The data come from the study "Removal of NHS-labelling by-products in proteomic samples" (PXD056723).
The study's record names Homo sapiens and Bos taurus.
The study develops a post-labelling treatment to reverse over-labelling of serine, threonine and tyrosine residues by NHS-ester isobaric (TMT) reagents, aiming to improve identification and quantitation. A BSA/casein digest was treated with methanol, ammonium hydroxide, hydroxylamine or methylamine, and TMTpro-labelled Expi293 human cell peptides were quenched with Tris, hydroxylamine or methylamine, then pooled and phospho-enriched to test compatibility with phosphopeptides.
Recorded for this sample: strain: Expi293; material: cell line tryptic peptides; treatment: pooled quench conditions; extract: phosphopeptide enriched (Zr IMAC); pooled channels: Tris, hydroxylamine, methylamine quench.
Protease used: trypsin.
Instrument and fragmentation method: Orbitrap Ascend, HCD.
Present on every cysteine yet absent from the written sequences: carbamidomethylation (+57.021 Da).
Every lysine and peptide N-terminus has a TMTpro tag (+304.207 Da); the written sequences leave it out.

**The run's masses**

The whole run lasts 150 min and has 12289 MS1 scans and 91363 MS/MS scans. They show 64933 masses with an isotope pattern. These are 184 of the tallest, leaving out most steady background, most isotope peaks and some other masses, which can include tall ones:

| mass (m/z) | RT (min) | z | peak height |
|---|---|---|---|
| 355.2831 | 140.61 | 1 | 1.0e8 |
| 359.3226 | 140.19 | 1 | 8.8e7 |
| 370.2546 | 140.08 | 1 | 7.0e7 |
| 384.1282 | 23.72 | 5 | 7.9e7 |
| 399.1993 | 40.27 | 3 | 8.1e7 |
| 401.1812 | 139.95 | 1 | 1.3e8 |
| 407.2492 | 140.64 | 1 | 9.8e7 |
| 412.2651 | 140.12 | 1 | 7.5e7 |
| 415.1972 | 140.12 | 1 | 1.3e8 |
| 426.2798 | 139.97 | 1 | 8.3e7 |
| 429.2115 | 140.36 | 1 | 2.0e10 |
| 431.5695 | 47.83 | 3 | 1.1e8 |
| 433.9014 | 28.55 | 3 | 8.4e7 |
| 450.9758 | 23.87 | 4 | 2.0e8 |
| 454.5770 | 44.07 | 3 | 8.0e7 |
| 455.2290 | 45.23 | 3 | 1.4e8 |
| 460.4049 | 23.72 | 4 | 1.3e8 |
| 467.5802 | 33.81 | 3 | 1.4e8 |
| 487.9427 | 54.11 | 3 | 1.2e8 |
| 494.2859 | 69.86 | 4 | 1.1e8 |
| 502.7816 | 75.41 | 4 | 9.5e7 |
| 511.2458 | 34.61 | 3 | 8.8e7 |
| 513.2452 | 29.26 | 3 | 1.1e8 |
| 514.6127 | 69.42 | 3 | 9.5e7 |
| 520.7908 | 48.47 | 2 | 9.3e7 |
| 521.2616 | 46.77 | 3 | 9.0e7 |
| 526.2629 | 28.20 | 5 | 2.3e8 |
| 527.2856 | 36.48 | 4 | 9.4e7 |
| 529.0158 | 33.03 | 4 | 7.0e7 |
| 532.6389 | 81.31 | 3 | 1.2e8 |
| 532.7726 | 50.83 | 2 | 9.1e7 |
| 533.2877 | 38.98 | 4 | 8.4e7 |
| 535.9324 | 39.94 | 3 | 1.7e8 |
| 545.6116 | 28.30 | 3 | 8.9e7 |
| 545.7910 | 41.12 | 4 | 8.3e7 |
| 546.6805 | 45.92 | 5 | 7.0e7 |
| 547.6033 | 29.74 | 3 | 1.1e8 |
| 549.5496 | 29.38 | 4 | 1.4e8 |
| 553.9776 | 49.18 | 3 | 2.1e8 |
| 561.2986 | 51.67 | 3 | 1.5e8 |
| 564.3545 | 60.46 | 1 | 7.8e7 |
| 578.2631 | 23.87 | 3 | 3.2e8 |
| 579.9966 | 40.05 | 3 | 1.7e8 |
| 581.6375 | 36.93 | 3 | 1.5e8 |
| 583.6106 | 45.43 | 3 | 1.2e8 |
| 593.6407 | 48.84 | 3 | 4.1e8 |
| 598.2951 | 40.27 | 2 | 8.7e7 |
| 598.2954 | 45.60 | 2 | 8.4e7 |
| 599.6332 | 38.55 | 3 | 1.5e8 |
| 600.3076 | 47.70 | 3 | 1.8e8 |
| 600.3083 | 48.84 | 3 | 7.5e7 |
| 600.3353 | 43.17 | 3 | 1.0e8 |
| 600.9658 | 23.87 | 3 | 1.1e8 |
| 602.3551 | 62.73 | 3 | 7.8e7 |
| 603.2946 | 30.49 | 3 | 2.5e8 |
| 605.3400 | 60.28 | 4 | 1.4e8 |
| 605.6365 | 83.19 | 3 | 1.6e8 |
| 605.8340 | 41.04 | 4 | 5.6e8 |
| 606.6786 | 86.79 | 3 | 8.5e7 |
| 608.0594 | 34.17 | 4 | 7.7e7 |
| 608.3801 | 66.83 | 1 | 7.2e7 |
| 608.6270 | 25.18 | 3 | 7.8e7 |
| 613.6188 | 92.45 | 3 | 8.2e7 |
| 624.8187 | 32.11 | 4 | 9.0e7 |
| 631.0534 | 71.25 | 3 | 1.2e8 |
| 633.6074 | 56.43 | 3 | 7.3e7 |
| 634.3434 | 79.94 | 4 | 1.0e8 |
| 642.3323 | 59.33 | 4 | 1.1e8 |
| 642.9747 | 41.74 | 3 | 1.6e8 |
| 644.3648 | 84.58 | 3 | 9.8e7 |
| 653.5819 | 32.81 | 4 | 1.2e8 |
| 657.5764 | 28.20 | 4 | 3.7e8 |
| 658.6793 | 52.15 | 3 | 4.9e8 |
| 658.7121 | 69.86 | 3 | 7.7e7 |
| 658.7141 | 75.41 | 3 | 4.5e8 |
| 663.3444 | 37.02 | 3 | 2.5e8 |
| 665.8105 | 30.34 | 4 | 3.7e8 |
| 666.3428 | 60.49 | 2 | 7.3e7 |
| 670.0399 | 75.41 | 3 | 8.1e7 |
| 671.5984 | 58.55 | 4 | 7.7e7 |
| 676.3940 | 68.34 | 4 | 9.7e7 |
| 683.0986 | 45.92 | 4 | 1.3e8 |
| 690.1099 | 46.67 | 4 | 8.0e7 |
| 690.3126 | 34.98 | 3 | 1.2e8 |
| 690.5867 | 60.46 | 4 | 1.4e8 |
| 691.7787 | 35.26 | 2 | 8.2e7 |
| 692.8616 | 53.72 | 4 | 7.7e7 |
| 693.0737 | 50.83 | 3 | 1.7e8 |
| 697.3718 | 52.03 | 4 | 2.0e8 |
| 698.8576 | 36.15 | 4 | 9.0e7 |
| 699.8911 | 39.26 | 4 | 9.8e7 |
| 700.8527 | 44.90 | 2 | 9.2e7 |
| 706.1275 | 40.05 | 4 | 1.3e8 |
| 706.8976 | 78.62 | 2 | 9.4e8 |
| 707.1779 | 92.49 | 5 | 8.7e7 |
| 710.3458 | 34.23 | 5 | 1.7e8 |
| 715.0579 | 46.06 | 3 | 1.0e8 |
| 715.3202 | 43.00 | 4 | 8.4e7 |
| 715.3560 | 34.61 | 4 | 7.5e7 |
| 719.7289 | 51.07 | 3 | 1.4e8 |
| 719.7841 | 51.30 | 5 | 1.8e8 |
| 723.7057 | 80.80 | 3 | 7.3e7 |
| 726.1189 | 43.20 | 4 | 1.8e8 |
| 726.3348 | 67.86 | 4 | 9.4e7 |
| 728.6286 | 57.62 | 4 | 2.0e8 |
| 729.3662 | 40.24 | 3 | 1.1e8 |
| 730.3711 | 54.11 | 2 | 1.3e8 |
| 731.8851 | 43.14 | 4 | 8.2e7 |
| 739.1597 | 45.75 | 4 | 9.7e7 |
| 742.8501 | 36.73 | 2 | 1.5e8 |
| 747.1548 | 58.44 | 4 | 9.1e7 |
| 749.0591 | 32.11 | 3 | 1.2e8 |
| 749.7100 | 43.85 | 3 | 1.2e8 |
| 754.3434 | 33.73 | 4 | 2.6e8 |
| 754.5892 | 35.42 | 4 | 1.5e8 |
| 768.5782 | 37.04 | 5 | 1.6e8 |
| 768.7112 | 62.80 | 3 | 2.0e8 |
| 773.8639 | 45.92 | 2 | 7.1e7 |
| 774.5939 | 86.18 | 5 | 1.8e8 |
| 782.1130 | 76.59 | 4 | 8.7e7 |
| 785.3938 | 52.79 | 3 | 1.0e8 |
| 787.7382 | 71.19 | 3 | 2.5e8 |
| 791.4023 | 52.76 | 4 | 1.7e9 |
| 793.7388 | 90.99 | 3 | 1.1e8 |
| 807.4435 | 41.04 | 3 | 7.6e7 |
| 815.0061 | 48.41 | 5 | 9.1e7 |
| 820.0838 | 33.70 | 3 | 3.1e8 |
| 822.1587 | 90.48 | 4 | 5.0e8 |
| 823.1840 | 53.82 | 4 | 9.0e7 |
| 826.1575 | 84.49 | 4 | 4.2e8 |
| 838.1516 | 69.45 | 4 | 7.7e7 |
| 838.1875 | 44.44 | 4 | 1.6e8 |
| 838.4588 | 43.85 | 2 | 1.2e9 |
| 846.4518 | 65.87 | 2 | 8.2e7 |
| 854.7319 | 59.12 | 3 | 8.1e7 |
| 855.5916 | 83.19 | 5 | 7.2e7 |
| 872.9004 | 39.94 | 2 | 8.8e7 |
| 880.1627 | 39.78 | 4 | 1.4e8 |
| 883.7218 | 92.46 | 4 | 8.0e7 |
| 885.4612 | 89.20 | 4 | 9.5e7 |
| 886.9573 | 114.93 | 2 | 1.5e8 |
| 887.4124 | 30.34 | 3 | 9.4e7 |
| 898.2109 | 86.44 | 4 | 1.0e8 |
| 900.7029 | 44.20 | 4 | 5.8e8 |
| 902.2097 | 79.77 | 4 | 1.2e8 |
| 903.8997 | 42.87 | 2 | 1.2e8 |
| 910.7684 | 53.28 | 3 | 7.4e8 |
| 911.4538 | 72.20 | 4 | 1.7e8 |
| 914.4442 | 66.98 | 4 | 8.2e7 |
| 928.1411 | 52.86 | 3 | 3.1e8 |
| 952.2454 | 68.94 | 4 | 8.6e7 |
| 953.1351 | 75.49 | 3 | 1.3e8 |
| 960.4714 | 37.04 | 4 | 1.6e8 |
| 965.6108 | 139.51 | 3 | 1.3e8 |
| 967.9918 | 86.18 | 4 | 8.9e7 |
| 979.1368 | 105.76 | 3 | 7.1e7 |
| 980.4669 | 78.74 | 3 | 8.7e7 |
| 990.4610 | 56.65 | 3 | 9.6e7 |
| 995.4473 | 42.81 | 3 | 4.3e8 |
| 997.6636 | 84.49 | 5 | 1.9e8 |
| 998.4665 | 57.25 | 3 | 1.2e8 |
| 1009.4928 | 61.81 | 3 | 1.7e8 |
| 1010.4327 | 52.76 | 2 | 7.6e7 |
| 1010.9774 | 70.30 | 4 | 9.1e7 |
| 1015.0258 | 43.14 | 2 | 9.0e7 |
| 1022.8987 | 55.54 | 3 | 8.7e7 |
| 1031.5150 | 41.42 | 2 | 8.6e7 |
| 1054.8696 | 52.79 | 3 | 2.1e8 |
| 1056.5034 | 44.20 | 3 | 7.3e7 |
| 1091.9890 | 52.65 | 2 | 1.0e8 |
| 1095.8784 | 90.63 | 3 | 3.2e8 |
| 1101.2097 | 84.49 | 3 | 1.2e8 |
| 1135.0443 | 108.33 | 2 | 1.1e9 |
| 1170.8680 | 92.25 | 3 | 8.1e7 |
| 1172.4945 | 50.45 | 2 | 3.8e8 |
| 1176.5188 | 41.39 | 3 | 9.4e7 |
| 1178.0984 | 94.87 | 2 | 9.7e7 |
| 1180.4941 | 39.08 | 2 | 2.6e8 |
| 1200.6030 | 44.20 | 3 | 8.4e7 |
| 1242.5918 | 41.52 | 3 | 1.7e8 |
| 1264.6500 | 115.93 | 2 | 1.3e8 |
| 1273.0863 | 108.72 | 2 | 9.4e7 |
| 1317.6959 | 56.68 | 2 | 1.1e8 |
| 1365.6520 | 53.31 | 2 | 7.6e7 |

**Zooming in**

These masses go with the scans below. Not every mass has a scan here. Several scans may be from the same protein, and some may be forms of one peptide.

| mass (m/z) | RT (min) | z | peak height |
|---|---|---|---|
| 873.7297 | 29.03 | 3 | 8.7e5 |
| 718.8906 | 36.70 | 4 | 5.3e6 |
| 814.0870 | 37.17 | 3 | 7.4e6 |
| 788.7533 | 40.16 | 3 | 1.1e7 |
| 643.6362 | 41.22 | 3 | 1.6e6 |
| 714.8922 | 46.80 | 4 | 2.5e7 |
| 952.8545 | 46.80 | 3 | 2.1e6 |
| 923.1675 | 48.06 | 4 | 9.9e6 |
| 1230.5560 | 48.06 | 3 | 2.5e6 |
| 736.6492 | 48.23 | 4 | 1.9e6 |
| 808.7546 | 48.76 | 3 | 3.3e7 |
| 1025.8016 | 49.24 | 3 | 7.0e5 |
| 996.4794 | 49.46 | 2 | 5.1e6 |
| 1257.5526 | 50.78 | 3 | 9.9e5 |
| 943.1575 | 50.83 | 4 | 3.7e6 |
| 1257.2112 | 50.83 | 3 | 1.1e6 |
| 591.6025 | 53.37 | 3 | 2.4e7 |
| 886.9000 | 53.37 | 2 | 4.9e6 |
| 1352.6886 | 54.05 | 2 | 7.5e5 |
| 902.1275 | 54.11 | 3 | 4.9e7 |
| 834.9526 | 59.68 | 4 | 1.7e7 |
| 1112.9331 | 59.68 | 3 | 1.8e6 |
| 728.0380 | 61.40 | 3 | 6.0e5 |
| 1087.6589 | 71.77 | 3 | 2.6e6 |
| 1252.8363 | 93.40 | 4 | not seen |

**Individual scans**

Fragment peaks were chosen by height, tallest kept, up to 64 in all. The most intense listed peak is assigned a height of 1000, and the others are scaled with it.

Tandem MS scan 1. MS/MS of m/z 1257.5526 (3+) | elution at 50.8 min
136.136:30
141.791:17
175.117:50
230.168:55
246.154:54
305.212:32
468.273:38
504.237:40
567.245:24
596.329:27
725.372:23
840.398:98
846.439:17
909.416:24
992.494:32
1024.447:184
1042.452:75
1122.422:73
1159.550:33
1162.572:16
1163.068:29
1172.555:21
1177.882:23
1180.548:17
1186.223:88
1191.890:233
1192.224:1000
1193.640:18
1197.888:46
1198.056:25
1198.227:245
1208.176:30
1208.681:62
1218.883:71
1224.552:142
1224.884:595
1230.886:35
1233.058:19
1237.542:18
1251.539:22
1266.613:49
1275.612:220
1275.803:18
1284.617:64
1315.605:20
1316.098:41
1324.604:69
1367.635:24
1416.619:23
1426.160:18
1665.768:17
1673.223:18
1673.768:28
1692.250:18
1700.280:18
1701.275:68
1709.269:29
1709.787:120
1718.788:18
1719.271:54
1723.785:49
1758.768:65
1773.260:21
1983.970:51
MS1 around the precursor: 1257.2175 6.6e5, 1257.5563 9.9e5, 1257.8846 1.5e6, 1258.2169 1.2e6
Explained peaks:
175.117: y(1)+
246.154: y(2)+
504.237: y(4)+
1193.640: y(7)+
846.439: y(11)++
1983.970: y(13)+
992.494: y(13)++
1324.604: y(18)++
468.273: b(1)+
596.329: b(2)+
725.372: b(3)+
840.398: b(4)+
1122.422: b(6)+
1162.572: y(16)-H3PO4++
1275.612: y(18)-H3PO4++
1315.605: y(18)-H2O++
1316.098: y(18)-NH3++
1416.619: y(20)-H3PO4++
909.416: b(5)-H3PO4+
1024.447: b(6)-H3PO4+
1224.552: precursor-H3PO4+++
1251.539: precursor-NH3+++
305.212: intact tag
1163.068: y(16)-H3PO4++ isotope
1224.884: precursor-H3PO4+++ isotope
Best candidate: YQEDS[Phospho]DPERS[Phospho]DYEEQQLQKEEEAR as its M+1 isotope (0.99)

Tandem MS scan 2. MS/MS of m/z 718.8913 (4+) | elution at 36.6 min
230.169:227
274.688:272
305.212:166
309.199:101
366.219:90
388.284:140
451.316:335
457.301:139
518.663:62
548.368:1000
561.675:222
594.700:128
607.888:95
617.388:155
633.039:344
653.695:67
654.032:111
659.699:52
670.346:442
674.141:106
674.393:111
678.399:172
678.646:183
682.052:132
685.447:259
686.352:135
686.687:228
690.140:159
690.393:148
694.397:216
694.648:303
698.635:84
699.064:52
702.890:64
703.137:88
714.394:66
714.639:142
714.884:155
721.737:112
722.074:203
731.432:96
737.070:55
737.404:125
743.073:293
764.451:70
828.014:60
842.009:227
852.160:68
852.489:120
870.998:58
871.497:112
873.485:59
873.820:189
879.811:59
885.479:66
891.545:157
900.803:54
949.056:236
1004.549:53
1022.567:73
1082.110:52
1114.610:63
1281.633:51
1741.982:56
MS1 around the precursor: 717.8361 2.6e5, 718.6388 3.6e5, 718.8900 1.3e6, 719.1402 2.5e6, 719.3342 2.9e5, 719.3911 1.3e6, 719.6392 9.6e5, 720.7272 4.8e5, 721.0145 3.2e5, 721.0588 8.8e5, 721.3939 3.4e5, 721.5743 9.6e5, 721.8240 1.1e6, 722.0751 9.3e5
Explained peaks:
451.316: y(1)+
548.368: y(2)+
274.688: y(2)++
685.447: b(4)++
457.301: b(4)+++
518.663: b(6)+++
842.009: b(7)++
561.675: b(7)+++
891.545: b(8)++
594.700: b(8)+++
949.056: b(9)++
633.039: b(9)+++
1022.567: b(10)++
682.052: b(10)+++
617.388: y(3)-H3PO4+
309.199: y(3)-H3PO4++
731.432: y(4)-H3PO4+
366.219: y(4)-H3PO4++
694.397: precursor-H3PO4++++
702.890: precursor-CH4SO++++
714.394: precursor-H2O++++
714.639: precursor-NH3++++
305.212: intact tag
694.648: precursor-H3PO4++++ isotope
703.137: precursor-CH4SO++++ isotope
714.884: precursor-NH3++++ isotope
Best candidate: KKAEPSEVDM[Oxidation]NS[Phospho]PK (0.99)

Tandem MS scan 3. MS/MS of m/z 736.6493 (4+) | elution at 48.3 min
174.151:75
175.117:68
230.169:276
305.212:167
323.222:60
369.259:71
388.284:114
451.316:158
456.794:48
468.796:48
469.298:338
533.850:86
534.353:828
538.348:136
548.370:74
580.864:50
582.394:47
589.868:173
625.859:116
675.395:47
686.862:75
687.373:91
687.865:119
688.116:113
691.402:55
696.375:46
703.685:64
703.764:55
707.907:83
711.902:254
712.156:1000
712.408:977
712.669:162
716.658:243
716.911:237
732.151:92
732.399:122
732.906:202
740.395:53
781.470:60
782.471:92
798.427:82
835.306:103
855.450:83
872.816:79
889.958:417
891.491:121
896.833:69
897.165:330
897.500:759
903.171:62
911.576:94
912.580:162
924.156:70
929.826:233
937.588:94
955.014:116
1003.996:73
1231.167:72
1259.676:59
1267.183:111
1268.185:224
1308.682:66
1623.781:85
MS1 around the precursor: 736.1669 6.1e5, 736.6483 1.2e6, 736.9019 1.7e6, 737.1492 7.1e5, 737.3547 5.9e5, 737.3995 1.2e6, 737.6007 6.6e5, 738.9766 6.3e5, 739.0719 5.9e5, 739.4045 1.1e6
Explained peaks:
451.316: y(1)+
538.348: y(2)+
534.353: y(4)++
740.395: y(7)++
1003.996: y(12)++
369.259: b(1)++
937.588: b(3)+
469.298: b(3)++
625.859: b(6)++
675.395: b(7)++
732.906: b(8)++
798.427: b(9)++
855.450: b(10)++
691.402: y(7)-H3PO4++
955.014: y(12)-H3PO4++
889.958: b(11)-H3PO4++
712.156: precursor-H3PO4++++
732.151: precursor-H2O++++
732.399: precursor-NH3++++
305.212: intact tag
712.408: precursor-H3PO4++++ isotope
Best candidate: KAEPSEVDMNS[Phospho]PKSK (0.99)

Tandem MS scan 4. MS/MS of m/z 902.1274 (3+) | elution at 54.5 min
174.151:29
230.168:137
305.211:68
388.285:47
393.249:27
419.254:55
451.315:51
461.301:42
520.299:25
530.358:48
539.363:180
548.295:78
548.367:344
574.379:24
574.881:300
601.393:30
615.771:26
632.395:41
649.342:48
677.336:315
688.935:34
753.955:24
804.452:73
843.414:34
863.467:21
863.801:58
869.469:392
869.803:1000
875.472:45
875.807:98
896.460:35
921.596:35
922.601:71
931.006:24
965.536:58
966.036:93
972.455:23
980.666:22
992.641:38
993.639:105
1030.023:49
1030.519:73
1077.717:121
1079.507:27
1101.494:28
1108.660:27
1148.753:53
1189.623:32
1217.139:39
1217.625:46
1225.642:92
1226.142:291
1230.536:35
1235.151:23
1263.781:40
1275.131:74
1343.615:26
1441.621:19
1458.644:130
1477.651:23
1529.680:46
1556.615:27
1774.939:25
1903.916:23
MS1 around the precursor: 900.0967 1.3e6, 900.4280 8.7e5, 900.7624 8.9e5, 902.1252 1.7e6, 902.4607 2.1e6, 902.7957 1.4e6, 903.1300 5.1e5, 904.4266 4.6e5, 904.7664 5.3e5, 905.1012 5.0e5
Explained peaks:
451.315: y(1)+
548.367: y(2)+
980.666: y(3)+
1077.717: y(4)+
539.363: y(4)++
1148.753: y(5)+
574.881: y(5)++
1263.781: y(6)+
632.395: y(6)++
688.935: y(7)++
419.254: b(1)+
548.295: b(2)+
677.336: b(3)+
1556.615: b(10)+
530.358: y(2)-H2O+
965.536: y(12)-H3PO4++
843.414: b(5)-H3PO4+
972.455: b(6)-H3PO4+
1101.494: b(7)-H3PO4+
1230.536: b(8)-H3PO4+
1343.615: b(9)-H3PO4+
1458.644: b(10)-H3PO4+
1529.680: b(11)-H3PO4+
1030.023: b(13)-H3PO4++
520.299: a(2)+
649.342: a(3)+
869.469: precursor-H3PO4+++
601.393: internal APK
305.211: intact tag
869.803: precursor-H3PO4+++ isotope
966.036: y(12)-H3PO4++ isotope
1030.519: b(13)-H3PO4++ isotope
Best candidate: NEEPS[Phospho]EEEIDAPKPK (0.99)

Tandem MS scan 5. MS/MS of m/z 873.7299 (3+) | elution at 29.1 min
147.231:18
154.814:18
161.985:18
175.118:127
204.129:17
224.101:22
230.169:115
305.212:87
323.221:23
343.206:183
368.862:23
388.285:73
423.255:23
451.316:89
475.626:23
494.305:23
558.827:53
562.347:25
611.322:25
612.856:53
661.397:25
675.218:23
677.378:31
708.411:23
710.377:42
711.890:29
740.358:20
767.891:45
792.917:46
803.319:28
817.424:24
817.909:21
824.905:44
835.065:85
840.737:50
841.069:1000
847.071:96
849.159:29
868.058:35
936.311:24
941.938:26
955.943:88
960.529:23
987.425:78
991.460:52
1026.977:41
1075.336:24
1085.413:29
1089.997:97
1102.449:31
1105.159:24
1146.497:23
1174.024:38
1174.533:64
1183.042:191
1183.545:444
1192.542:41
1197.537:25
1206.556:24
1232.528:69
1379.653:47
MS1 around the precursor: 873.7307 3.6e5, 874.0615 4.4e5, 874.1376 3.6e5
Explained peaks:
175.118: y(1)+
343.206: y(3)+
494.305: b(3)++
558.827: b(4)++
710.377: b(7)++
767.891: b(8)++
955.943: b(11)++
991.460: b(12)++
1026.977: b(13)++
611.322: y(7)-H3PO4+
740.358: y(8)-H3PO4+
987.425: y(10)-H3PO4+
1102.449: y(11)-H3PO4+
1089.997: b(15)-H3PO4++
841.069: precursor-H3PO4+++
868.058: precursor-NH3+++
305.212: intact tag
Best candidate: KSYESSEDCSEAAGS[Phospho]PAR (0.99)

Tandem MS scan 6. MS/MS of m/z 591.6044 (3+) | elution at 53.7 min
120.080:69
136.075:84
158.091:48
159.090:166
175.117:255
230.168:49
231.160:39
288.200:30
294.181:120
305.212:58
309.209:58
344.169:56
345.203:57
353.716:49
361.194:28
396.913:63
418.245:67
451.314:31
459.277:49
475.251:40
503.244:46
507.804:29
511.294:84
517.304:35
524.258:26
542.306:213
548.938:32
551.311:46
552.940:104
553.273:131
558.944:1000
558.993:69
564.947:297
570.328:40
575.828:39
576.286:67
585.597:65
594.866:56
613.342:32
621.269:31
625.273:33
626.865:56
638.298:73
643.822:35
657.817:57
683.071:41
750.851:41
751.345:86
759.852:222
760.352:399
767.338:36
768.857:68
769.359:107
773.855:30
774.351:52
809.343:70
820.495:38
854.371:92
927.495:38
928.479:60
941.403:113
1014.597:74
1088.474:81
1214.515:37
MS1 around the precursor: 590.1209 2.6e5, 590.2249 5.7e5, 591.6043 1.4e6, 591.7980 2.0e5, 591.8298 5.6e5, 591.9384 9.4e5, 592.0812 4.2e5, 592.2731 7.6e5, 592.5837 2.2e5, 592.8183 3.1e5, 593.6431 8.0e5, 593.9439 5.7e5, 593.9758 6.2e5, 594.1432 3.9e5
Explained peaks:
175.117: y(1)+
361.194: y(2)+
524.258: y(3)+
638.298: y(4)+
767.338: y(5)+
854.371: y(6)+
941.403: y(7)+
1088.474: y(8)+
231.160: b(1)++
625.273: b(8)++
158.091: y(1)-NH3+
344.169: y(2)-NH3+
621.269: y(4)-NH3+
1214.515: y(10)-H3PO4+
294.181: b(3)-H3PO4++
576.286: b(8)-H3PO4++
657.817: b(9)-H3PO4++
750.851: b(10)-H3PO4++
558.944: precursor-H3PO4+++
585.597: precursor-H2O+++
120.080: F immonium
136.075: Y immonium
159.090: W immonium
305.212: intact tag
Best candidate: RGS[Phospho]FSSENYWR (0.99)

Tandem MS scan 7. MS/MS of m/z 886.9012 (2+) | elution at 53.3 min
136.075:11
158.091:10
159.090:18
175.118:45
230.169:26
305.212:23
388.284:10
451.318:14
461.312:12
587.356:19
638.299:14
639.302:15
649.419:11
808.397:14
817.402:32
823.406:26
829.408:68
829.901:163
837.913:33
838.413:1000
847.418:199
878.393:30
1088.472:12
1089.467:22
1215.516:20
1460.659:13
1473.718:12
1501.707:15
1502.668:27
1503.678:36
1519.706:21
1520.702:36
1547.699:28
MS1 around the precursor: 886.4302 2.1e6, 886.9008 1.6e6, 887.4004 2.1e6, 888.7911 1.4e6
Same neutral mass as scan 6, in a different charge state and at about the same time. Shared peaks include that scan's y(1)+, y(4)+ and y(8)+.
Explained peaks:
175.118: y(1)+
638.299: y(4)+
1088.472: y(8)+
461.312: b(1)+
158.091: y(1)-NH3+
587.356: b(3)-H3PO4+
837.913: precursor-H3PO4++
878.393: precursor-NH3++
136.075: Y immonium
159.090: W immonium
305.212: intact tag
Best candidate: RGS[Phospho]FSSENYWR (0.85)

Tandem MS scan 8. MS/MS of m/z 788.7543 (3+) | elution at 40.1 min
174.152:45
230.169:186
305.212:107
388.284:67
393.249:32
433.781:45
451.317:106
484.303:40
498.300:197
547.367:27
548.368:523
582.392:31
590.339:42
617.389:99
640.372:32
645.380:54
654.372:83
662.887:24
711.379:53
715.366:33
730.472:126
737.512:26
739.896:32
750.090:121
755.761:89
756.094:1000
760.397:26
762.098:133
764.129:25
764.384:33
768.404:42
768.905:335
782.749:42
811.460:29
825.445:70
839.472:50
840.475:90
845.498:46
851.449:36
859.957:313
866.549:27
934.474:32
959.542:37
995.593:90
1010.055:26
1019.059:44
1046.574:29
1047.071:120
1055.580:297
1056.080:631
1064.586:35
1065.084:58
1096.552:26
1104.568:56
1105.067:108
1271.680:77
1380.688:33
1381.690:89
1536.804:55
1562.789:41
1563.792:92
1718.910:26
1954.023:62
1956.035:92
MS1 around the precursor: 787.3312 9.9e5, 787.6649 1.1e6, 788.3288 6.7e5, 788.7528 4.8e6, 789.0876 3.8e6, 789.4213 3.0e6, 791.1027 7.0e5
Explained peaks:
451.317: y(1)+
548.368: y(2)+
715.366: y(3)+
737.512: b(1)+
866.549: b(2)+
433.781: b(2)++
995.593: b(3)+
498.300: b(3)++
590.339: b(5)++
654.372: b(6)++
1536.804: b(8)+
768.905: b(8)++
825.445: b(9)++
617.389: y(3)-H3PO4+
730.472: y(4)-H3PO4+
845.498: y(5)-H3PO4+
959.542: y(6)-H3PO4+
1271.680: y(9)-H3PO4+
760.397: b(8)-NH3++
1718.910: b(10)-H3PO4+
859.957: b(10)-H3PO4++
756.094: precursor-H3PO4+++
782.749: precursor-H2O+++
305.212: intact tag
Best candidate: KEEPSQNDIS[Phospho]PK (0.99)

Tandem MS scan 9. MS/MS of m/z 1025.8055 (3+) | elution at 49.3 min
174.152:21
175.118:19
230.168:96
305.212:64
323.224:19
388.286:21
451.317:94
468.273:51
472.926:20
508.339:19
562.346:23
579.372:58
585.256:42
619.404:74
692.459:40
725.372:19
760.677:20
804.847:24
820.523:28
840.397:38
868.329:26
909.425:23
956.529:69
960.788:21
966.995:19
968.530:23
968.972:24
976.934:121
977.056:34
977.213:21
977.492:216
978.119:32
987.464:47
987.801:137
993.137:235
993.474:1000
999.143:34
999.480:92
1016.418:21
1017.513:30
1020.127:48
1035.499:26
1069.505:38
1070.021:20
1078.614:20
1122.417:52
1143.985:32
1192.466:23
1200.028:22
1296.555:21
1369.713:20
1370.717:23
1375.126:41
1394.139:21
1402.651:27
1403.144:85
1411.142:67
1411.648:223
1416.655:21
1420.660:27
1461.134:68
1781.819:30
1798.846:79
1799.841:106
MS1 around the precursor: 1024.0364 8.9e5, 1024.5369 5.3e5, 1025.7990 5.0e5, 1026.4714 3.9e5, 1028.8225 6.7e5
Explained peaks:
451.317: y(1)+
579.372: y(2)+
692.459: y(3)+
820.523: y(4)+
1369.713: y(8)+
977.492: y(13)++
468.273: b(1)+
725.372: b(3)+
840.397: b(4)+
1122.417: b(6)+
1192.466: b(16)++
562.346: y(2)-NH3+
968.972: y(13)-NH3++
1069.505: y(15)-H3PO4++
909.425: b(5)-H3PO4+
804.847: b(11)-H3PO4++
1200.028: b(17)-H3PO4++
993.137: precursor-H3PO4+++
1020.127: precursor-NH3+++
585.256: internal PERSD
305.212: intact tag
1370.717: y(8)+ isotope
Best candidate: YQEDS[Phospho]DPERSDYEEQQLQK (0.99)

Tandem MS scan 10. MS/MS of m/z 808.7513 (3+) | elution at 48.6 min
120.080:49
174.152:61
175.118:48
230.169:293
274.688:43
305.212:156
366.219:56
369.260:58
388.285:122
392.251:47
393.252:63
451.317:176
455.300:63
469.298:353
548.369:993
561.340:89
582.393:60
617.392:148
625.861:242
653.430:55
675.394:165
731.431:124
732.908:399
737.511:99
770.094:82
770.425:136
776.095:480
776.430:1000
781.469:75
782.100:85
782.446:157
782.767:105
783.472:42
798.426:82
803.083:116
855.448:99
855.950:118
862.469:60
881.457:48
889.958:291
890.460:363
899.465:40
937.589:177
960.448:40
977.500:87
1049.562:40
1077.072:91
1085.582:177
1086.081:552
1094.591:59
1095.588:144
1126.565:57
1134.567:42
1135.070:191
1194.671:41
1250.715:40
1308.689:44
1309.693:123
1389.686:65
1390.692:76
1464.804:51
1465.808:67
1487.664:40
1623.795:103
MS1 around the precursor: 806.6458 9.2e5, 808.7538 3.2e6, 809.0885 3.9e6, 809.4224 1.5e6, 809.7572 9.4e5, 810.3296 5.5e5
Relative to scan 3, the neutral mass is about 519.34 Da lighter. The peaks in common include scan 3's b(3)+, b(3)++, b(6)++, b(7)++, b(8)++, b(9)++, b(10)++ and y(1)+. Shifted by that mass, divided by the ion's charge: scan 3's y(4)++ to 274.688 (y(2)++ here).
Explained peaks:
451.317: y(1)+
548.369: y(2)+
274.688: y(2)++
960.448: y(5)+
1487.664: y(10)+
737.511: b(1)+
369.260: b(1)++
937.589: b(3)+
469.298: b(3)++
561.340: b(5)++
1250.715: b(6)+
625.861: b(6)++
675.394: b(7)++
1464.804: b(8)+
732.908: b(8)++
798.426: b(9)++
855.448: b(10)++
617.392: y(3)-H3PO4+
731.431: y(4)-H3PO4+
366.219: y(4)-H3PO4++
862.469: y(5)-H3PO4+
977.500: y(6)-H3PO4+
1389.686: y(10)-H3PO4+
889.958: b(11)-H3PO4++
776.095: precursor-H3PO4+++
803.083: precursor-NH3+++
305.212: intact tag
776.430: precursor-H3PO4+++ isotope
855.950: b(10)++ isotope
890.460: b(11)-H3PO4++ isotope
1390.692: y(10)-H3PO4+ isotope
1465.808: b(8)+ isotope
Best candidate: KAEPSEVDMNS[Phospho]PK (0.99)

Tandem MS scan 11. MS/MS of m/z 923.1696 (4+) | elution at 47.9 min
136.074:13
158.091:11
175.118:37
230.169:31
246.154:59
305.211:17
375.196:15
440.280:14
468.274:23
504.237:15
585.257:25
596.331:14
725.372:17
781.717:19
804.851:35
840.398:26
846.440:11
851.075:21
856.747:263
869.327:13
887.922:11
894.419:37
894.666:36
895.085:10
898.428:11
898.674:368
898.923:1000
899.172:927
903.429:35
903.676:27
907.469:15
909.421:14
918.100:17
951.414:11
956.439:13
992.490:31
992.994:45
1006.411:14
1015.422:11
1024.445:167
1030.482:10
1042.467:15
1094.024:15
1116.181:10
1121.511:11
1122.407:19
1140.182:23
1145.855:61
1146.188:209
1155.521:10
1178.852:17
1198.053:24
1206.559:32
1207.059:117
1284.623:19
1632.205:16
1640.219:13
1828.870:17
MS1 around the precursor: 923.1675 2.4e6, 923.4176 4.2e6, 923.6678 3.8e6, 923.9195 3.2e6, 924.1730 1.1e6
Compared with scan 9, this peptide measures about 614.25 Da heavier. Recurring here: scan 9's b(1)+, b(3)+ and b(4)+. Shifted by that mass, divided by the ion's charge: that scan's y(13)++ to 1284.623 (y(18)++ here).
Explained peaks:
175.118: y(1)+
246.154: y(2)+
375.196: y(3)+
504.237: y(4)+
846.440: y(11)++
992.490: y(13)++
1284.623: y(18)++
856.747: y(18)+++
895.085: y(19)+++
468.274: b(1)+
596.331: b(2)+
725.372: b(3)+
840.398: b(4)+
158.091: y(1)-NH3+
909.421: b(5)-H3PO4+
1024.445: b(6)-H3PO4+
804.851: b(11)-H3PO4++
1015.422: b(14)-H3PO4++
440.280: a(1)+
898.674: precursor-H3PO4++++
585.257: internal PERSD
136.074: Y immonium
305.211: intact tag
898.923: precursor-H3PO4++++ isotope
899.172: precursor-H3PO4++++ 2nd isotope
992.994: y(13)++ isotope
Best candidate: YQEDS[Phospho]DPERSDYEEQQLQKEEEAR (0.90); or YQEDSDPERS[Phospho]DYEEQQLQKEEEAR (0.05)
Too few site-determining ions to place the modification firmly.

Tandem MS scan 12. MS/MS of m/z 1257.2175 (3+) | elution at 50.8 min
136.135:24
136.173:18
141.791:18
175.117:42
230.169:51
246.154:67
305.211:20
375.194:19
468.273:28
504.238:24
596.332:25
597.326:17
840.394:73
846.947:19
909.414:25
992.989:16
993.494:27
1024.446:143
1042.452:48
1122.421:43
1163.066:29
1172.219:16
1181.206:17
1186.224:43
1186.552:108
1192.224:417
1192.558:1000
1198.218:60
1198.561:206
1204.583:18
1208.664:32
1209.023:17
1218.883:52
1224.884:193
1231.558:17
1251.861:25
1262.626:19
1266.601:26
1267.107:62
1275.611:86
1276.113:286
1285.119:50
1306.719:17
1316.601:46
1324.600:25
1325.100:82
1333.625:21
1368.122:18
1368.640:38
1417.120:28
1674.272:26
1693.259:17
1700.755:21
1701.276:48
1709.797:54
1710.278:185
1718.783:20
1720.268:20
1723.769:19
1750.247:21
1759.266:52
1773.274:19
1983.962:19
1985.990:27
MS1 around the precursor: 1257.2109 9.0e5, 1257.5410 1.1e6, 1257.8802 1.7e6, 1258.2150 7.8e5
Against scan 11, the neutral mass is about 79.98 Da heavier. Recurring here: that scan's b(1)+, b(2)+, b(4)+, y(1)+, y(2)+, y(3)+ and y(4)+. Shifted by that mass, divided by the ion's charge: that scan's y(18)++ to 1324.600.
Explained peaks:
175.117: y(1)+
246.154: y(2)+
375.194: y(3)+
504.238: y(4)+
597.326: y(7)++
1306.719: y(8)+
1983.962: y(13)+
1324.600: y(18)++
468.273: b(1)+
596.332: b(2)+
840.394: b(4)+
1122.421: b(6)+
1275.611: y(18)-H3PO4++
909.414: b(5)-H3PO4+
1024.446: b(6)-H3PO4+
305.211: intact tag
Best candidate: YQEDS[Phospho]DPERS[Phospho]DYEEQQLQKEEEAR (0.98)

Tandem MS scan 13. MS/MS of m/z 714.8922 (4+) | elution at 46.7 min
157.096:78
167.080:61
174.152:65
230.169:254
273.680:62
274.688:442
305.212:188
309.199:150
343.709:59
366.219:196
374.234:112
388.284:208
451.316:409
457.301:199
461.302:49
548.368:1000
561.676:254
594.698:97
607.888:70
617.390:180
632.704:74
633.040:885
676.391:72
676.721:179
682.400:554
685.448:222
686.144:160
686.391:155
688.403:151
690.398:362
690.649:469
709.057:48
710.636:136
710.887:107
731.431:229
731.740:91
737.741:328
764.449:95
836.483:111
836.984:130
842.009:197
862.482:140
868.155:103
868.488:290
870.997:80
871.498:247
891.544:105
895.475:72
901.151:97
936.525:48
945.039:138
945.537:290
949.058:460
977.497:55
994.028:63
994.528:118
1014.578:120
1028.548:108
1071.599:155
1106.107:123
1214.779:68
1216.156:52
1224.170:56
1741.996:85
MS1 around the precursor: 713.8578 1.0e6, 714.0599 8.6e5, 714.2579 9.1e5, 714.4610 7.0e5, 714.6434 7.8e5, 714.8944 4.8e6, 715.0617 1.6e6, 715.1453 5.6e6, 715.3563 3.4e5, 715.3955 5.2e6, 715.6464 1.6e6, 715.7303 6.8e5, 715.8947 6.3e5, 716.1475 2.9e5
Against scan 2, this peptide measures about 16.00 Da lighter. The peaks in common include that scan's b(7)+++, b(8)++, b(8)+++, b(9)++, b(9)+++, y(1)+, y(2)+ and y(2)++. Moved by the same mass, divided by the ion's charge: scan 2's b(10)++ to 1014.578, b(10)+++ to 676.721.
Explained peaks:
451.316: y(1)+
548.368: y(2)+
274.688: y(2)++
685.448: b(4)++
457.301: b(4)+++
842.009: b(7)++
561.676: b(7)+++
891.544: b(8)++
594.698: b(8)+++
949.058: b(9)++
633.040: b(9)+++
1014.578: b(10)++
676.721: b(10)+++
1071.599: b(11)++
617.390: y(3)-H3PO4+
309.199: y(3)-H3PO4++
731.431: y(4)-H3PO4+
366.219: y(4)-H3PO4++
977.497: y(6)-H3PO4+
1106.107: b(12)-H3PO4++
690.398: precursor-H3PO4++++
710.636: precursor-NH3++++
305.212: intact tag
690.649: precursor-H3PO4++++ isotope
710.887: precursor-NH3++++ isotope
Best candidate: KKAEPSEVDMNS[Phospho]PK (0.99)

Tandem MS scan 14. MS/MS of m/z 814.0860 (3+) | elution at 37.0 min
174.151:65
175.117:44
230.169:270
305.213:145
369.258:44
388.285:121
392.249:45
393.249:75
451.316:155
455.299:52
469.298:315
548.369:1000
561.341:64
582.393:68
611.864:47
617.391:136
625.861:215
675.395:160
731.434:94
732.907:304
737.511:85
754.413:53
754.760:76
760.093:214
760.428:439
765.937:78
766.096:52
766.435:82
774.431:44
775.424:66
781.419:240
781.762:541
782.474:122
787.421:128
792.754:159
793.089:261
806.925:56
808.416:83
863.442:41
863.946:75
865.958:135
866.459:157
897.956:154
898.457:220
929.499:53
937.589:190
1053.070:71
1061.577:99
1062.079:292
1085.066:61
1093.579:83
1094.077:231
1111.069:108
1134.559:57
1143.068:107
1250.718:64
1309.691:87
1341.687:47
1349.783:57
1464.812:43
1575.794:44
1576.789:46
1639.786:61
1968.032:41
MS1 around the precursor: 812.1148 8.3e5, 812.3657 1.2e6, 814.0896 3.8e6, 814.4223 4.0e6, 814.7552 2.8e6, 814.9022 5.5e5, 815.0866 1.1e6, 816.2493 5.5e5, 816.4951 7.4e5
Compared with scan 10, this peptide measures about 16.00 Da heavier. The peaks in common include that scan's b(5)++, b(6)+, b(6)++, b(7)++, b(8)+, b(8)++, y(1)+ and y(2)+. Shifted by that mass, divided by the ion's charge: that scan's b(10)++ to 863.442.
Explained peaks:
451.316: y(1)+
548.369: y(2)+
737.511: b(1)+
369.258: b(1)++
937.589: b(3)+
469.298: b(3)++
561.341: b(5)++
1250.718: b(6)+
625.861: b(6)++
1349.783: b(7)+
675.395: b(7)++
1464.812: b(8)+
732.907: b(8)++
863.442: b(10)++
617.391: y(3)-H3PO4+
731.434: y(4)-H3PO4+
897.956: b(11)-H3PO4++
792.754: precursor-CH4SO+++
808.416: precursor-NH3+++
305.213: intact tag
793.089: precursor-CH4SO+++ isotope
863.946: b(10)++ isotope
898.457: b(11)-H3PO4++ isotope
Best candidate: KAEPSEVDM[Oxidation]NS[Phospho]PK (0.99)

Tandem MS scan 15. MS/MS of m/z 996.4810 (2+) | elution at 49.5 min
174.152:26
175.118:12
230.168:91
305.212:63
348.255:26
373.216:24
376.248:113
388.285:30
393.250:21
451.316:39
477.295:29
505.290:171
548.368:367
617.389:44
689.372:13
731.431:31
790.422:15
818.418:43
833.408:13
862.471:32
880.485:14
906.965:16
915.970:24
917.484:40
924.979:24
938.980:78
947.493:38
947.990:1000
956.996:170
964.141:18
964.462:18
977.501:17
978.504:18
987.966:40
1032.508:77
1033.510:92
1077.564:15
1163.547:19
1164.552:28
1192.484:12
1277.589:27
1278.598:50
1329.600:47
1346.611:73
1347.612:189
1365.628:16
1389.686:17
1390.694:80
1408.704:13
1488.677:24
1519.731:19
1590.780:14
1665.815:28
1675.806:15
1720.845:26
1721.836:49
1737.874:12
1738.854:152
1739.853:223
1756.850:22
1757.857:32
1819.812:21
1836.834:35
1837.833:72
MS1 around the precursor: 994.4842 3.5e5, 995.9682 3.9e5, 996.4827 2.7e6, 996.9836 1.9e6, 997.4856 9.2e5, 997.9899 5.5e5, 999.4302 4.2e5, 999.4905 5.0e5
Against scan 10, this peptide measures about 432.28 Da lighter. Shared peaks include scan 10's y(1)+ and y(2)+. Shifted by that mass: that scan's b(6)+ to 818.418 (b(5)+ here), b(8)+ to 1032.508 (b(7)+ here).
Explained peaks:
451.316: y(1)+
548.368: y(2)+
376.248: b(1)+
505.290: b(2)+
689.372: b(4)+
818.418: b(5)+
917.484: b(6)+
1032.508: b(7)+
1163.547: b(8)+
1277.589: b(9)+
617.389: y(3)-H3PO4+
731.431: y(4)-H3PO4+
862.471: y(5)-H3PO4+
977.501: y(6)-H3PO4+
1389.686: y(10)-H3PO4+
1346.611: b(10)-H3PO4+
348.255: a(1)+
477.295: a(2)+
790.422: a(5)+
947.493: precursor-H3PO4++
987.966: precursor-NH3++
305.212: intact tag
978.504: y(6)-H3PO4+ isotope
1033.510: b(7)+ isotope
Best candidate: AEPSEVDMNS[Phospho]PK (0.99)

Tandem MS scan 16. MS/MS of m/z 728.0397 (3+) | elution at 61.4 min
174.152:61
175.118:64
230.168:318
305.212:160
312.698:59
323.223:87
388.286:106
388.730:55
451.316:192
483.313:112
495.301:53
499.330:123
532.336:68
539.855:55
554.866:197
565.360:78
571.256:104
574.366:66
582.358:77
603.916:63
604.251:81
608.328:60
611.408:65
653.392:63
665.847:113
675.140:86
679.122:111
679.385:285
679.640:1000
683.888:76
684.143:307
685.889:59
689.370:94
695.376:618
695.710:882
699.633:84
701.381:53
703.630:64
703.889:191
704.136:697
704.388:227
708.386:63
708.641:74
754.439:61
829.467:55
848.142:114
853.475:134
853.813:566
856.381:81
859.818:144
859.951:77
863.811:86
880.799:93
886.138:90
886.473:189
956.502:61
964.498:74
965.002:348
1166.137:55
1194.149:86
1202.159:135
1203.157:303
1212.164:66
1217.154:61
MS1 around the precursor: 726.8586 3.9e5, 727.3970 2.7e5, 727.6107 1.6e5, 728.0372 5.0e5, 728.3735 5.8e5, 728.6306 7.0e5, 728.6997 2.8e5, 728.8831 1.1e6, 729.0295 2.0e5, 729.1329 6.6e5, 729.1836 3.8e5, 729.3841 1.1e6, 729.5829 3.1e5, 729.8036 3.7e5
Explained peaks:
451.316: y(1)+
582.358: y(2)+
653.392: y(3)+
754.439: y(4)+
388.730: b(4)++
608.328: b(9)-H3PO4++
665.847: b(10)-H3PO4++
695.376: precursor-H3PO4+++
305.212: intact tag
695.710: precursor-H3PO4+++ isotope
Best candidate: LRSDAGLES[Phospho]DTAMK (0.80); or LRS[Phospho]DAGLESDTAMK (0.10)
Too few site-determining ions to place the modification firmly.

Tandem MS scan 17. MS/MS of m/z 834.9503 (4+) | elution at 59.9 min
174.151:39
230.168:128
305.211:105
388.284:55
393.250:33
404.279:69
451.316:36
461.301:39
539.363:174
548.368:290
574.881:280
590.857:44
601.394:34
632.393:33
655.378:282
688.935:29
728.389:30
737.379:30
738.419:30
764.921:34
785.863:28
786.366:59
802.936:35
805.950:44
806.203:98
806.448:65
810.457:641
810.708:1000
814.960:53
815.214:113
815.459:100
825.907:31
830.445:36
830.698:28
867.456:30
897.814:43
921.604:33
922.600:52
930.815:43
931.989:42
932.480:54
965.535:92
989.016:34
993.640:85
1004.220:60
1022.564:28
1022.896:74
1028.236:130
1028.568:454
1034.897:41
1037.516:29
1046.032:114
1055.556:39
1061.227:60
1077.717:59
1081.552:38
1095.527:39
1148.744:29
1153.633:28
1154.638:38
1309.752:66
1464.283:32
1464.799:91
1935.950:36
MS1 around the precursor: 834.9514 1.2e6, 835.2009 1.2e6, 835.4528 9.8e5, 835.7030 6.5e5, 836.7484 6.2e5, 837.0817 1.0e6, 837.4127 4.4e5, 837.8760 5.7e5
Against scan 4, this peptide measures about 632.41 Da heavier. The peaks in common include that scan's y(1)+, y(2)+, y(4)+, y(4)++, y(5)+, y(5)++, y(6)++ and y(7)++. Moved by the same mass: that scan's b(3)+ to 1309.752 (b(6)+ here).
Explained peaks:
451.316: y(1)+
548.368: y(2)+
1077.717: y(4)+
539.363: y(4)++
1148.744: y(5)+
574.881: y(5)++
632.393: y(6)++
688.935: y(7)++
404.279: b(1)+
590.857: b(5)++
1309.752: b(6)+
655.378: b(6)++
965.535: y(12)-H3PO4++
738.419: b(8)-H3PO4++
802.936: b(9)-H3PO4++
867.456: b(10)-H3PO4++
1046.032: b(13)-H3PO4++
1081.552: b(14)-H3PO4++
810.457: precursor-H3PO4++++
830.445: precursor-H2O++++
830.698: precursor-NH3++++
601.394: internal APK
305.211: intact tag
810.708: precursor-H3PO4++++ isotope
Best candidate: VTKNEEPS[Phospho]EEEIDAPKPK (0.99)

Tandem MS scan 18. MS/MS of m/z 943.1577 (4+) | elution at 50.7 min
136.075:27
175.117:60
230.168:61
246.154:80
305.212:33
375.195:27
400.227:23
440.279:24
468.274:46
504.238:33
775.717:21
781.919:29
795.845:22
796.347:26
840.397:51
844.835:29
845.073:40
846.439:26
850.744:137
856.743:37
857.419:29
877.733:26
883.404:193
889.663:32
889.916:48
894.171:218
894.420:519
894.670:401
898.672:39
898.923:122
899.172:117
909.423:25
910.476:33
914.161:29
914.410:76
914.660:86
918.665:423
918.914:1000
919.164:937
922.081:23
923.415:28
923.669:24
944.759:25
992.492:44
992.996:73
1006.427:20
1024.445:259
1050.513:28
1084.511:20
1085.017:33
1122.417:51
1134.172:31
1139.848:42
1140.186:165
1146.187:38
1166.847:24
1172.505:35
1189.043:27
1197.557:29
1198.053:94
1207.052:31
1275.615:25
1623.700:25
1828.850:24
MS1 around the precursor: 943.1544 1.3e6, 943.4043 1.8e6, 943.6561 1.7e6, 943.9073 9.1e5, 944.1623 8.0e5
Same neutral mass as scan 12, in a different charge state and at about the same time. Recurring here: scan 12's b(1)+, b(4)+, b(6)+, y(1)+, y(2)+, y(3)+ and y(4)+.
Explained peaks:
175.117: y(1)+
246.154: y(2)+
375.195: y(3)+
504.238: y(4)+
781.919: y(10)++
846.439: y(11)++
992.492: y(13)++
883.404: y(18)+++
468.274: b(1)+
840.397: b(4)+
1122.417: b(6)+
1084.511: y(15)-H3PO4++
1275.615: y(18)-H3PO4++
909.423: b(5)-H3PO4+
1024.445: b(6)-H3PO4+
844.835: b(11)-H3PO4++
440.279: a(1)+
918.665: precursor-H3PO4++++
136.075: Y immonium
305.212: intact tag
918.914: precursor-H3PO4++++ isotope
919.164: precursor-H3PO4++++ 2nd isotope
992.996: y(13)++ isotope
1085.017: y(15)-H3PO4++ isotope
Best candidate: YQEDS[Phospho]DPERS[Phospho]DYEEQQLQKEEEAR (0.99)

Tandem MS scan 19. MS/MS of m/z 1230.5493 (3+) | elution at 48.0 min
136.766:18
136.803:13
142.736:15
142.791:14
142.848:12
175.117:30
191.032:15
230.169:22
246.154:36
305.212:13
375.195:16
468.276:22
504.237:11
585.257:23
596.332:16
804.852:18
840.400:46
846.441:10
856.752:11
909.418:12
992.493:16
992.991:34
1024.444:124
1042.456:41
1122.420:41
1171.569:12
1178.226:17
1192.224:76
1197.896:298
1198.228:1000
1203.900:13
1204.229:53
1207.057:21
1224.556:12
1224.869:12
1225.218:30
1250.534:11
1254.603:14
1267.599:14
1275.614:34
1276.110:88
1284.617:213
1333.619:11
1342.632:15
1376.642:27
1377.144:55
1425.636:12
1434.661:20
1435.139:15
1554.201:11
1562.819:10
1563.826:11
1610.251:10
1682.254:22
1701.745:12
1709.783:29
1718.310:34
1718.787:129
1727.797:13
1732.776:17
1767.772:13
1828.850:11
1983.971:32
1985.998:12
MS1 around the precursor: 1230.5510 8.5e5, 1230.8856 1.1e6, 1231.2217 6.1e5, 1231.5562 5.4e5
Same neutral mass as scan 11, at another charge and at about the same time. The peaks in common include that scan's b(4)+, y(1)+, y(2)+, y(3)+, y(4)+, y(11)++, y(13)++ and y(18)++.
Explained peaks:
175.117: y(1)+
246.154: y(2)+
375.195: y(3)+
504.237: y(4)+
1562.819: y(10)+
846.441: y(11)++
1983.971: y(13)+
992.493: y(13)++
1171.569: y(16)++
1284.617: y(18)++
1425.636: y(20)++
468.276: b(1)+
596.332: b(2)+
840.400: b(4)+
1122.420: b(6)+
1275.614: y(18)-H2O++
1276.110: y(18)-NH3++
1333.619: y(19)-NH3++
1376.642: y(20)-H3PO4++
909.418: b(5)-H3PO4+
1024.444: b(6)-H3PO4+
1250.534: b(8)-H3PO4+
804.852: b(11)-H3PO4++
1197.896: precursor-H3PO4+++
1224.556: precursor-H2O+++
1224.869: precursor-NH3+++
585.257: internal PERSD
305.212: intact tag
992.991: y(13)++ isotope
1198.228: precursor-H3PO4+++ isotope
1377.144: y(20)-H3PO4++ isotope
1563.826: y(10)+ isotope
Best candidate: YQEDS[Phospho]DPERSDYEEQQLQKEEEAR (0.99)

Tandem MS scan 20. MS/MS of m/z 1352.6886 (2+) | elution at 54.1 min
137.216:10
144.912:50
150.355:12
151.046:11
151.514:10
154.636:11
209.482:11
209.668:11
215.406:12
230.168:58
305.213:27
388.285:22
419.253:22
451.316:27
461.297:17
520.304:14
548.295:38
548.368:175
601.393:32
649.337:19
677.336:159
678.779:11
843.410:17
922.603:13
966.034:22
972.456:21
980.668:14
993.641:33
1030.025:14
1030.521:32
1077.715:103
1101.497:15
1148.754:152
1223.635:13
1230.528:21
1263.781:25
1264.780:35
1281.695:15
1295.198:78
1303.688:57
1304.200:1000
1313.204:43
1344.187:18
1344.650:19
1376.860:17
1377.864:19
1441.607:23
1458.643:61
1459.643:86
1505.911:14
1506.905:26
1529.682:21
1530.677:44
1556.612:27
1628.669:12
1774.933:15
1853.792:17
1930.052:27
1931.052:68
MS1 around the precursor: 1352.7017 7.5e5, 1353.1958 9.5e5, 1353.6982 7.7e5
The same neutral mass as scan 4, at another charge and at about the same time. Recurring here: scan 4's b(3)+, b(10)+, y(1)+, y(2)+, y(3)+, y(4)+, y(5)+ and y(6)+.
Explained peaks:
451.316: y(1)+
548.368: y(2)+
980.668: y(3)+
1077.715: y(4)+
1148.754: y(5)+
1263.781: y(6)+
1376.860: y(7)+
1505.911: y(8)+
419.253: b(1)+
548.295: b(2)+
677.336: b(3)+
1556.612: b(10)+
1930.052: y(12)-H3PO4+
843.410: b(5)-H3PO4+
972.456: b(6)-H3PO4+
1101.497: b(7)-H3PO4+
1230.528: b(8)-H3PO4+
1458.643: b(10)-H3PO4+
1529.682: b(11)-H3PO4+
1030.025: b(13)-H3PO4++
520.304: a(2)+
649.337: a(3)+
1303.688: precursor-H3PO4++
601.393: internal APK
305.213: intact tag
1030.521: b(13)-H3PO4++ isotope
1264.780: y(6)+ isotope
1377.864: y(7)+ isotope
1459.643: b(10)-H3PO4+ isotope
1506.905: y(8)+ isotope
Best candidate: NEEPS[Phospho]EEEIDAPKPK (0.99)

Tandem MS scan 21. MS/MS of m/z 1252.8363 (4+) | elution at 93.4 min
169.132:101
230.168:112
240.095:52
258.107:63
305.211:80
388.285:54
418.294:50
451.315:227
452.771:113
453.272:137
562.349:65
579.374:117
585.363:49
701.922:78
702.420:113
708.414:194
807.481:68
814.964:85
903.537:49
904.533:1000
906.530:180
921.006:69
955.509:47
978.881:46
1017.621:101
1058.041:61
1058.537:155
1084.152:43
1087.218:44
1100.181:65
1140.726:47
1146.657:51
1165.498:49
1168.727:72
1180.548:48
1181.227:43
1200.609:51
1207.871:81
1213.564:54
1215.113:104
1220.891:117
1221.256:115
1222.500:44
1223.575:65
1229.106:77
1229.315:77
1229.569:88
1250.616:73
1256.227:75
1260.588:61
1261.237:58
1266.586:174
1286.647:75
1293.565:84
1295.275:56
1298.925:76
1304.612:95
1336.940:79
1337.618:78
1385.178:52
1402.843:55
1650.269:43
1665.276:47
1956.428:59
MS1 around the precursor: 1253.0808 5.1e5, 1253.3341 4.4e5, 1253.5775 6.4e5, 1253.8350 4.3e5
Explained peaks:
451.315: y(1)+
579.374: y(2)+
708.414: y(3)+
807.481: y(4)+
904.533: y(5)+
452.771: y(5)++
1017.621: y(6)+
1146.657: y(7)+
418.294: b(1)+
1168.727: b(5)+
1402.843: b(7)+
701.922: b(7)++
814.964: b(9)++
921.006: b(11)++
1058.041: b(13)++
562.349: y(2)-NH3+
1140.726: a(5)+
305.211: intact tag
702.420: b(7)++ isotope
Best candidate: LKNGFPHPEPDCNPS[Phospho]EAAS[Phospho]EESNSEIEQEIPVEQK (0.15); or LKNGFPHPEPDCNPSEAASEES[Phospho]NS[Phospho]EIEQEIPVEQK (0.15); or LKNGFPHPEPDCNPSEAAS[Phospho]EES[Phospho]NSEIEQEIPVEQK (0.15); or LKNGFPHPEPDCNPS[Phospho]EAASEES[Phospho]NSEIEQEIPVEQK (0.15)
Too few site-determining ions to place the modification firmly.

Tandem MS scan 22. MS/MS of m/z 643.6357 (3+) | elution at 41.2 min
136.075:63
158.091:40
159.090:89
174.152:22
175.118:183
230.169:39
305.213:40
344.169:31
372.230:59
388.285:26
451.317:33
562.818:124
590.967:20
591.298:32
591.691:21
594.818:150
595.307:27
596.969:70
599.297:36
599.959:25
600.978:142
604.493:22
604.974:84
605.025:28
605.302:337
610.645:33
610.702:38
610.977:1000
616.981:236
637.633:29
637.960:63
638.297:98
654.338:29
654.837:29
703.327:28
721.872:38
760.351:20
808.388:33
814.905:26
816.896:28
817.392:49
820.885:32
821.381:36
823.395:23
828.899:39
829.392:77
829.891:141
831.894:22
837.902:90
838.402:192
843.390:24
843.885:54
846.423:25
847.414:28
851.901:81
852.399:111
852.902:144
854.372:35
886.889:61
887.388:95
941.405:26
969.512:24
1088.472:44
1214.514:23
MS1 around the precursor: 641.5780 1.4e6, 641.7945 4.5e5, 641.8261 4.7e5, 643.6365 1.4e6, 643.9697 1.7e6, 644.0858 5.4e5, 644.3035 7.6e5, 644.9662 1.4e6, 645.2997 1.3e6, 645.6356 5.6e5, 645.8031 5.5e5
Relative to scan 6, the neutral mass is about 156.09 Da heavier. The peaks in common include scan 6's y(1)+, y(4)+, y(6)+, y(7)+ and y(8)+. Moved by the same mass, divided by the ion's charge: scan 6's b(8)++ to 703.327 (b(9)++ here).
Explained peaks:
175.118: y(1)+
638.297: y(4)+
854.372: y(6)+
941.405: y(7)+
1088.472: y(8)+
703.327: b(9)++
158.091: y(1)-NH3+
344.169: y(2)-NH3+
1214.514: y(10)-H3PO4+
372.230: b(4)-H3PO4++
654.338: b(9)-H3PO4++
610.977: precursor-H3PO4+++
637.633: precursor-H2O+++
637.960: precursor-NH3+++
136.075: Y immonium
159.090: W immonium
305.213: intact tag
654.837: b(9)-H3PO4++ isotope
Best candidate: RRGS[Phospho]FSSENYWR (0.99)

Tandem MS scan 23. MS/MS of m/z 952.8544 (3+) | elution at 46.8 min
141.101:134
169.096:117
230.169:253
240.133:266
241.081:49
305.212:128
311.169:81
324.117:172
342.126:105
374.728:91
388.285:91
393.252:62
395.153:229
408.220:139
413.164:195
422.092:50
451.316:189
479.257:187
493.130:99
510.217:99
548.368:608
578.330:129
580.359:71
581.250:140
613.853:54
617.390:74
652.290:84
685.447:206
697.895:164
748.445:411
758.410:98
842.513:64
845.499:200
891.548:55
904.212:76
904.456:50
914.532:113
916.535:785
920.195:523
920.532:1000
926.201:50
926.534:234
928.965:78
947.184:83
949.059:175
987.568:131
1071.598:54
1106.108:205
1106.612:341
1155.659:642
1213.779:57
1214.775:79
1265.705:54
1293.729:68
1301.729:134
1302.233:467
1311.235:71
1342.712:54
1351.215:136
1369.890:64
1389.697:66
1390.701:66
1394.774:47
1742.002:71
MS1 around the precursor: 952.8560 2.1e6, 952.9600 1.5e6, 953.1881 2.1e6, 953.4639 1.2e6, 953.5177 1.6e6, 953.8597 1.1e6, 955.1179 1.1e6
Same neutral mass as scan 13, in a different charge state and at about the same time. The peaks in common include scan 13's b(4)++, b(8)++, b(9)++, b(11)++, y(1)+ and y(2)+.
Explained peaks:
451.316: y(1)+
548.368: y(2)+
652.290: y(8)++
1369.890: b(4)+
685.447: b(4)++
891.548: b(8)++
949.059: b(9)++
1071.598: b(11)++
617.390: y(3)-H3PO4+
1389.697: y(10)-H3PO4+
1106.108: b(12)-H3PO4++
920.195: precursor-H3PO4+++
947.184: precursor-NH3+++
305.212: intact tag
920.532: precursor-H3PO4+++ isotope
1106.612: b(12)-H3PO4++ isotope
1390.701: y(10)-H3PO4+ isotope
Best candidate: KKAEPSEVDMNS[Phospho]PK (0.99)

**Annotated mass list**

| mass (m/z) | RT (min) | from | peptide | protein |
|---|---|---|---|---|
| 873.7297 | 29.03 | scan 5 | KSYESSEDCSEAAGS[Phospho]PAR | ALKBH5 |
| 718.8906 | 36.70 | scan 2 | KKAEPSEVDM[Oxidation]NS[Phospho]PK | DDX21 |
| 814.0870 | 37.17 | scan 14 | KAEPSEVDM[Oxidation]NS[Phospho]PK | DDX21 |
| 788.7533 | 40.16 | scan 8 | KEEPSQNDIS[Phospho]PK | DDX21 |
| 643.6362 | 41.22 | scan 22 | RRGS[Phospho]FSSENYWR | ALKBH5 |
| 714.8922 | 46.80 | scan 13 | KKAEPSEVDMNS[Phospho]PK | DDX21 |
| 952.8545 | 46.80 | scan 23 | KKAEPSEVDMNS[Phospho]PK | DDX21 |
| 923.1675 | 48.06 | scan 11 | YQEDS[Phospho]DPERSDYEEQQLQKEEEAR (site uncertain) | ALKBH5 |
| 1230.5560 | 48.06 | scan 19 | YQEDS[Phospho]DPERSDYEEQQLQKEEEAR | ALKBH5 |
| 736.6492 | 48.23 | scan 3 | KAEPSEVDMNS[Phospho]PKSK | DDX21 |
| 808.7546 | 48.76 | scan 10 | KAEPSEVDMNS[Phospho]PK | DDX21 |
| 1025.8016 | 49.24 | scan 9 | YQEDS[Phospho]DPERSDYEEQQLQK | ALKBH5 |
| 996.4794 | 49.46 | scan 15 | AEPSEVDMNS[Phospho]PK | DDX21 |
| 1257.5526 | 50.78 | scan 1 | YQEDS[Phospho]DPERS[Phospho]DYEEQQLQKEEEAR as its M+1 isotope | ALKBH5 |
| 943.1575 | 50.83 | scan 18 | YQEDS[Phospho]DPERS[Phospho]DYEEQQLQKEEEAR | ALKBH5 |
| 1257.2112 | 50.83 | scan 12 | YQEDS[Phospho]DPERS[Phospho]DYEEQQLQKEEEAR | ALKBH5 |
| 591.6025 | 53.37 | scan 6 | RGS[Phospho]FSSENYWR | ALKBH5 |
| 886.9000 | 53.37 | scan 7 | RGS[Phospho]FSSENYWR | ALKBH5 |
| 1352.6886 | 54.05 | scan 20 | NEEPS[Phospho]EEEIDAPKPK | DDX21 |
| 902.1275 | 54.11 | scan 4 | NEEPS[Phospho]EEEIDAPKPK | DDX21 |
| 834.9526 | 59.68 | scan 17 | VTKNEEPS[Phospho]EEEIDAPKPK | DDX21 |
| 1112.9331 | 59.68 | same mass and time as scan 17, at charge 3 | VTKNEEPS[Phospho]EEEIDAPKPK | DDX21 |
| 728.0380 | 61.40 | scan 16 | LRSDAGLES[Phospho]DTAMK (site uncertain) | DDX21 |
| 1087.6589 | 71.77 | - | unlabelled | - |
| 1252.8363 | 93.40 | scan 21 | LKNGFPHPEPDCNPS[Phospho]EAAS[Phospho]EESNSEIEQEIPVEQK (only a guess) | DDX21, if the peptide is right |

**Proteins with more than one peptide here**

- Scans 1, 5, 6, 7, 9, 11, 12, 18, 19 and 22: 5 peptides of RNA demethylase ALKBH5 (ALKBH5, Q6P6C2). These scans cover residues 60-83 and 358-387 of its 394 residues.
- Scans 2, 3, 4, 8, 10, 13, 14, 15, 16, 17, 20 and 23: 8 peptides of Nucleolar RNA helicase 2 (DDX21, Q9NR30). These scans cover residues 5-18, 60-75, 80-91 and 114-131 of its 783 residues. Scan 21 may belong here too.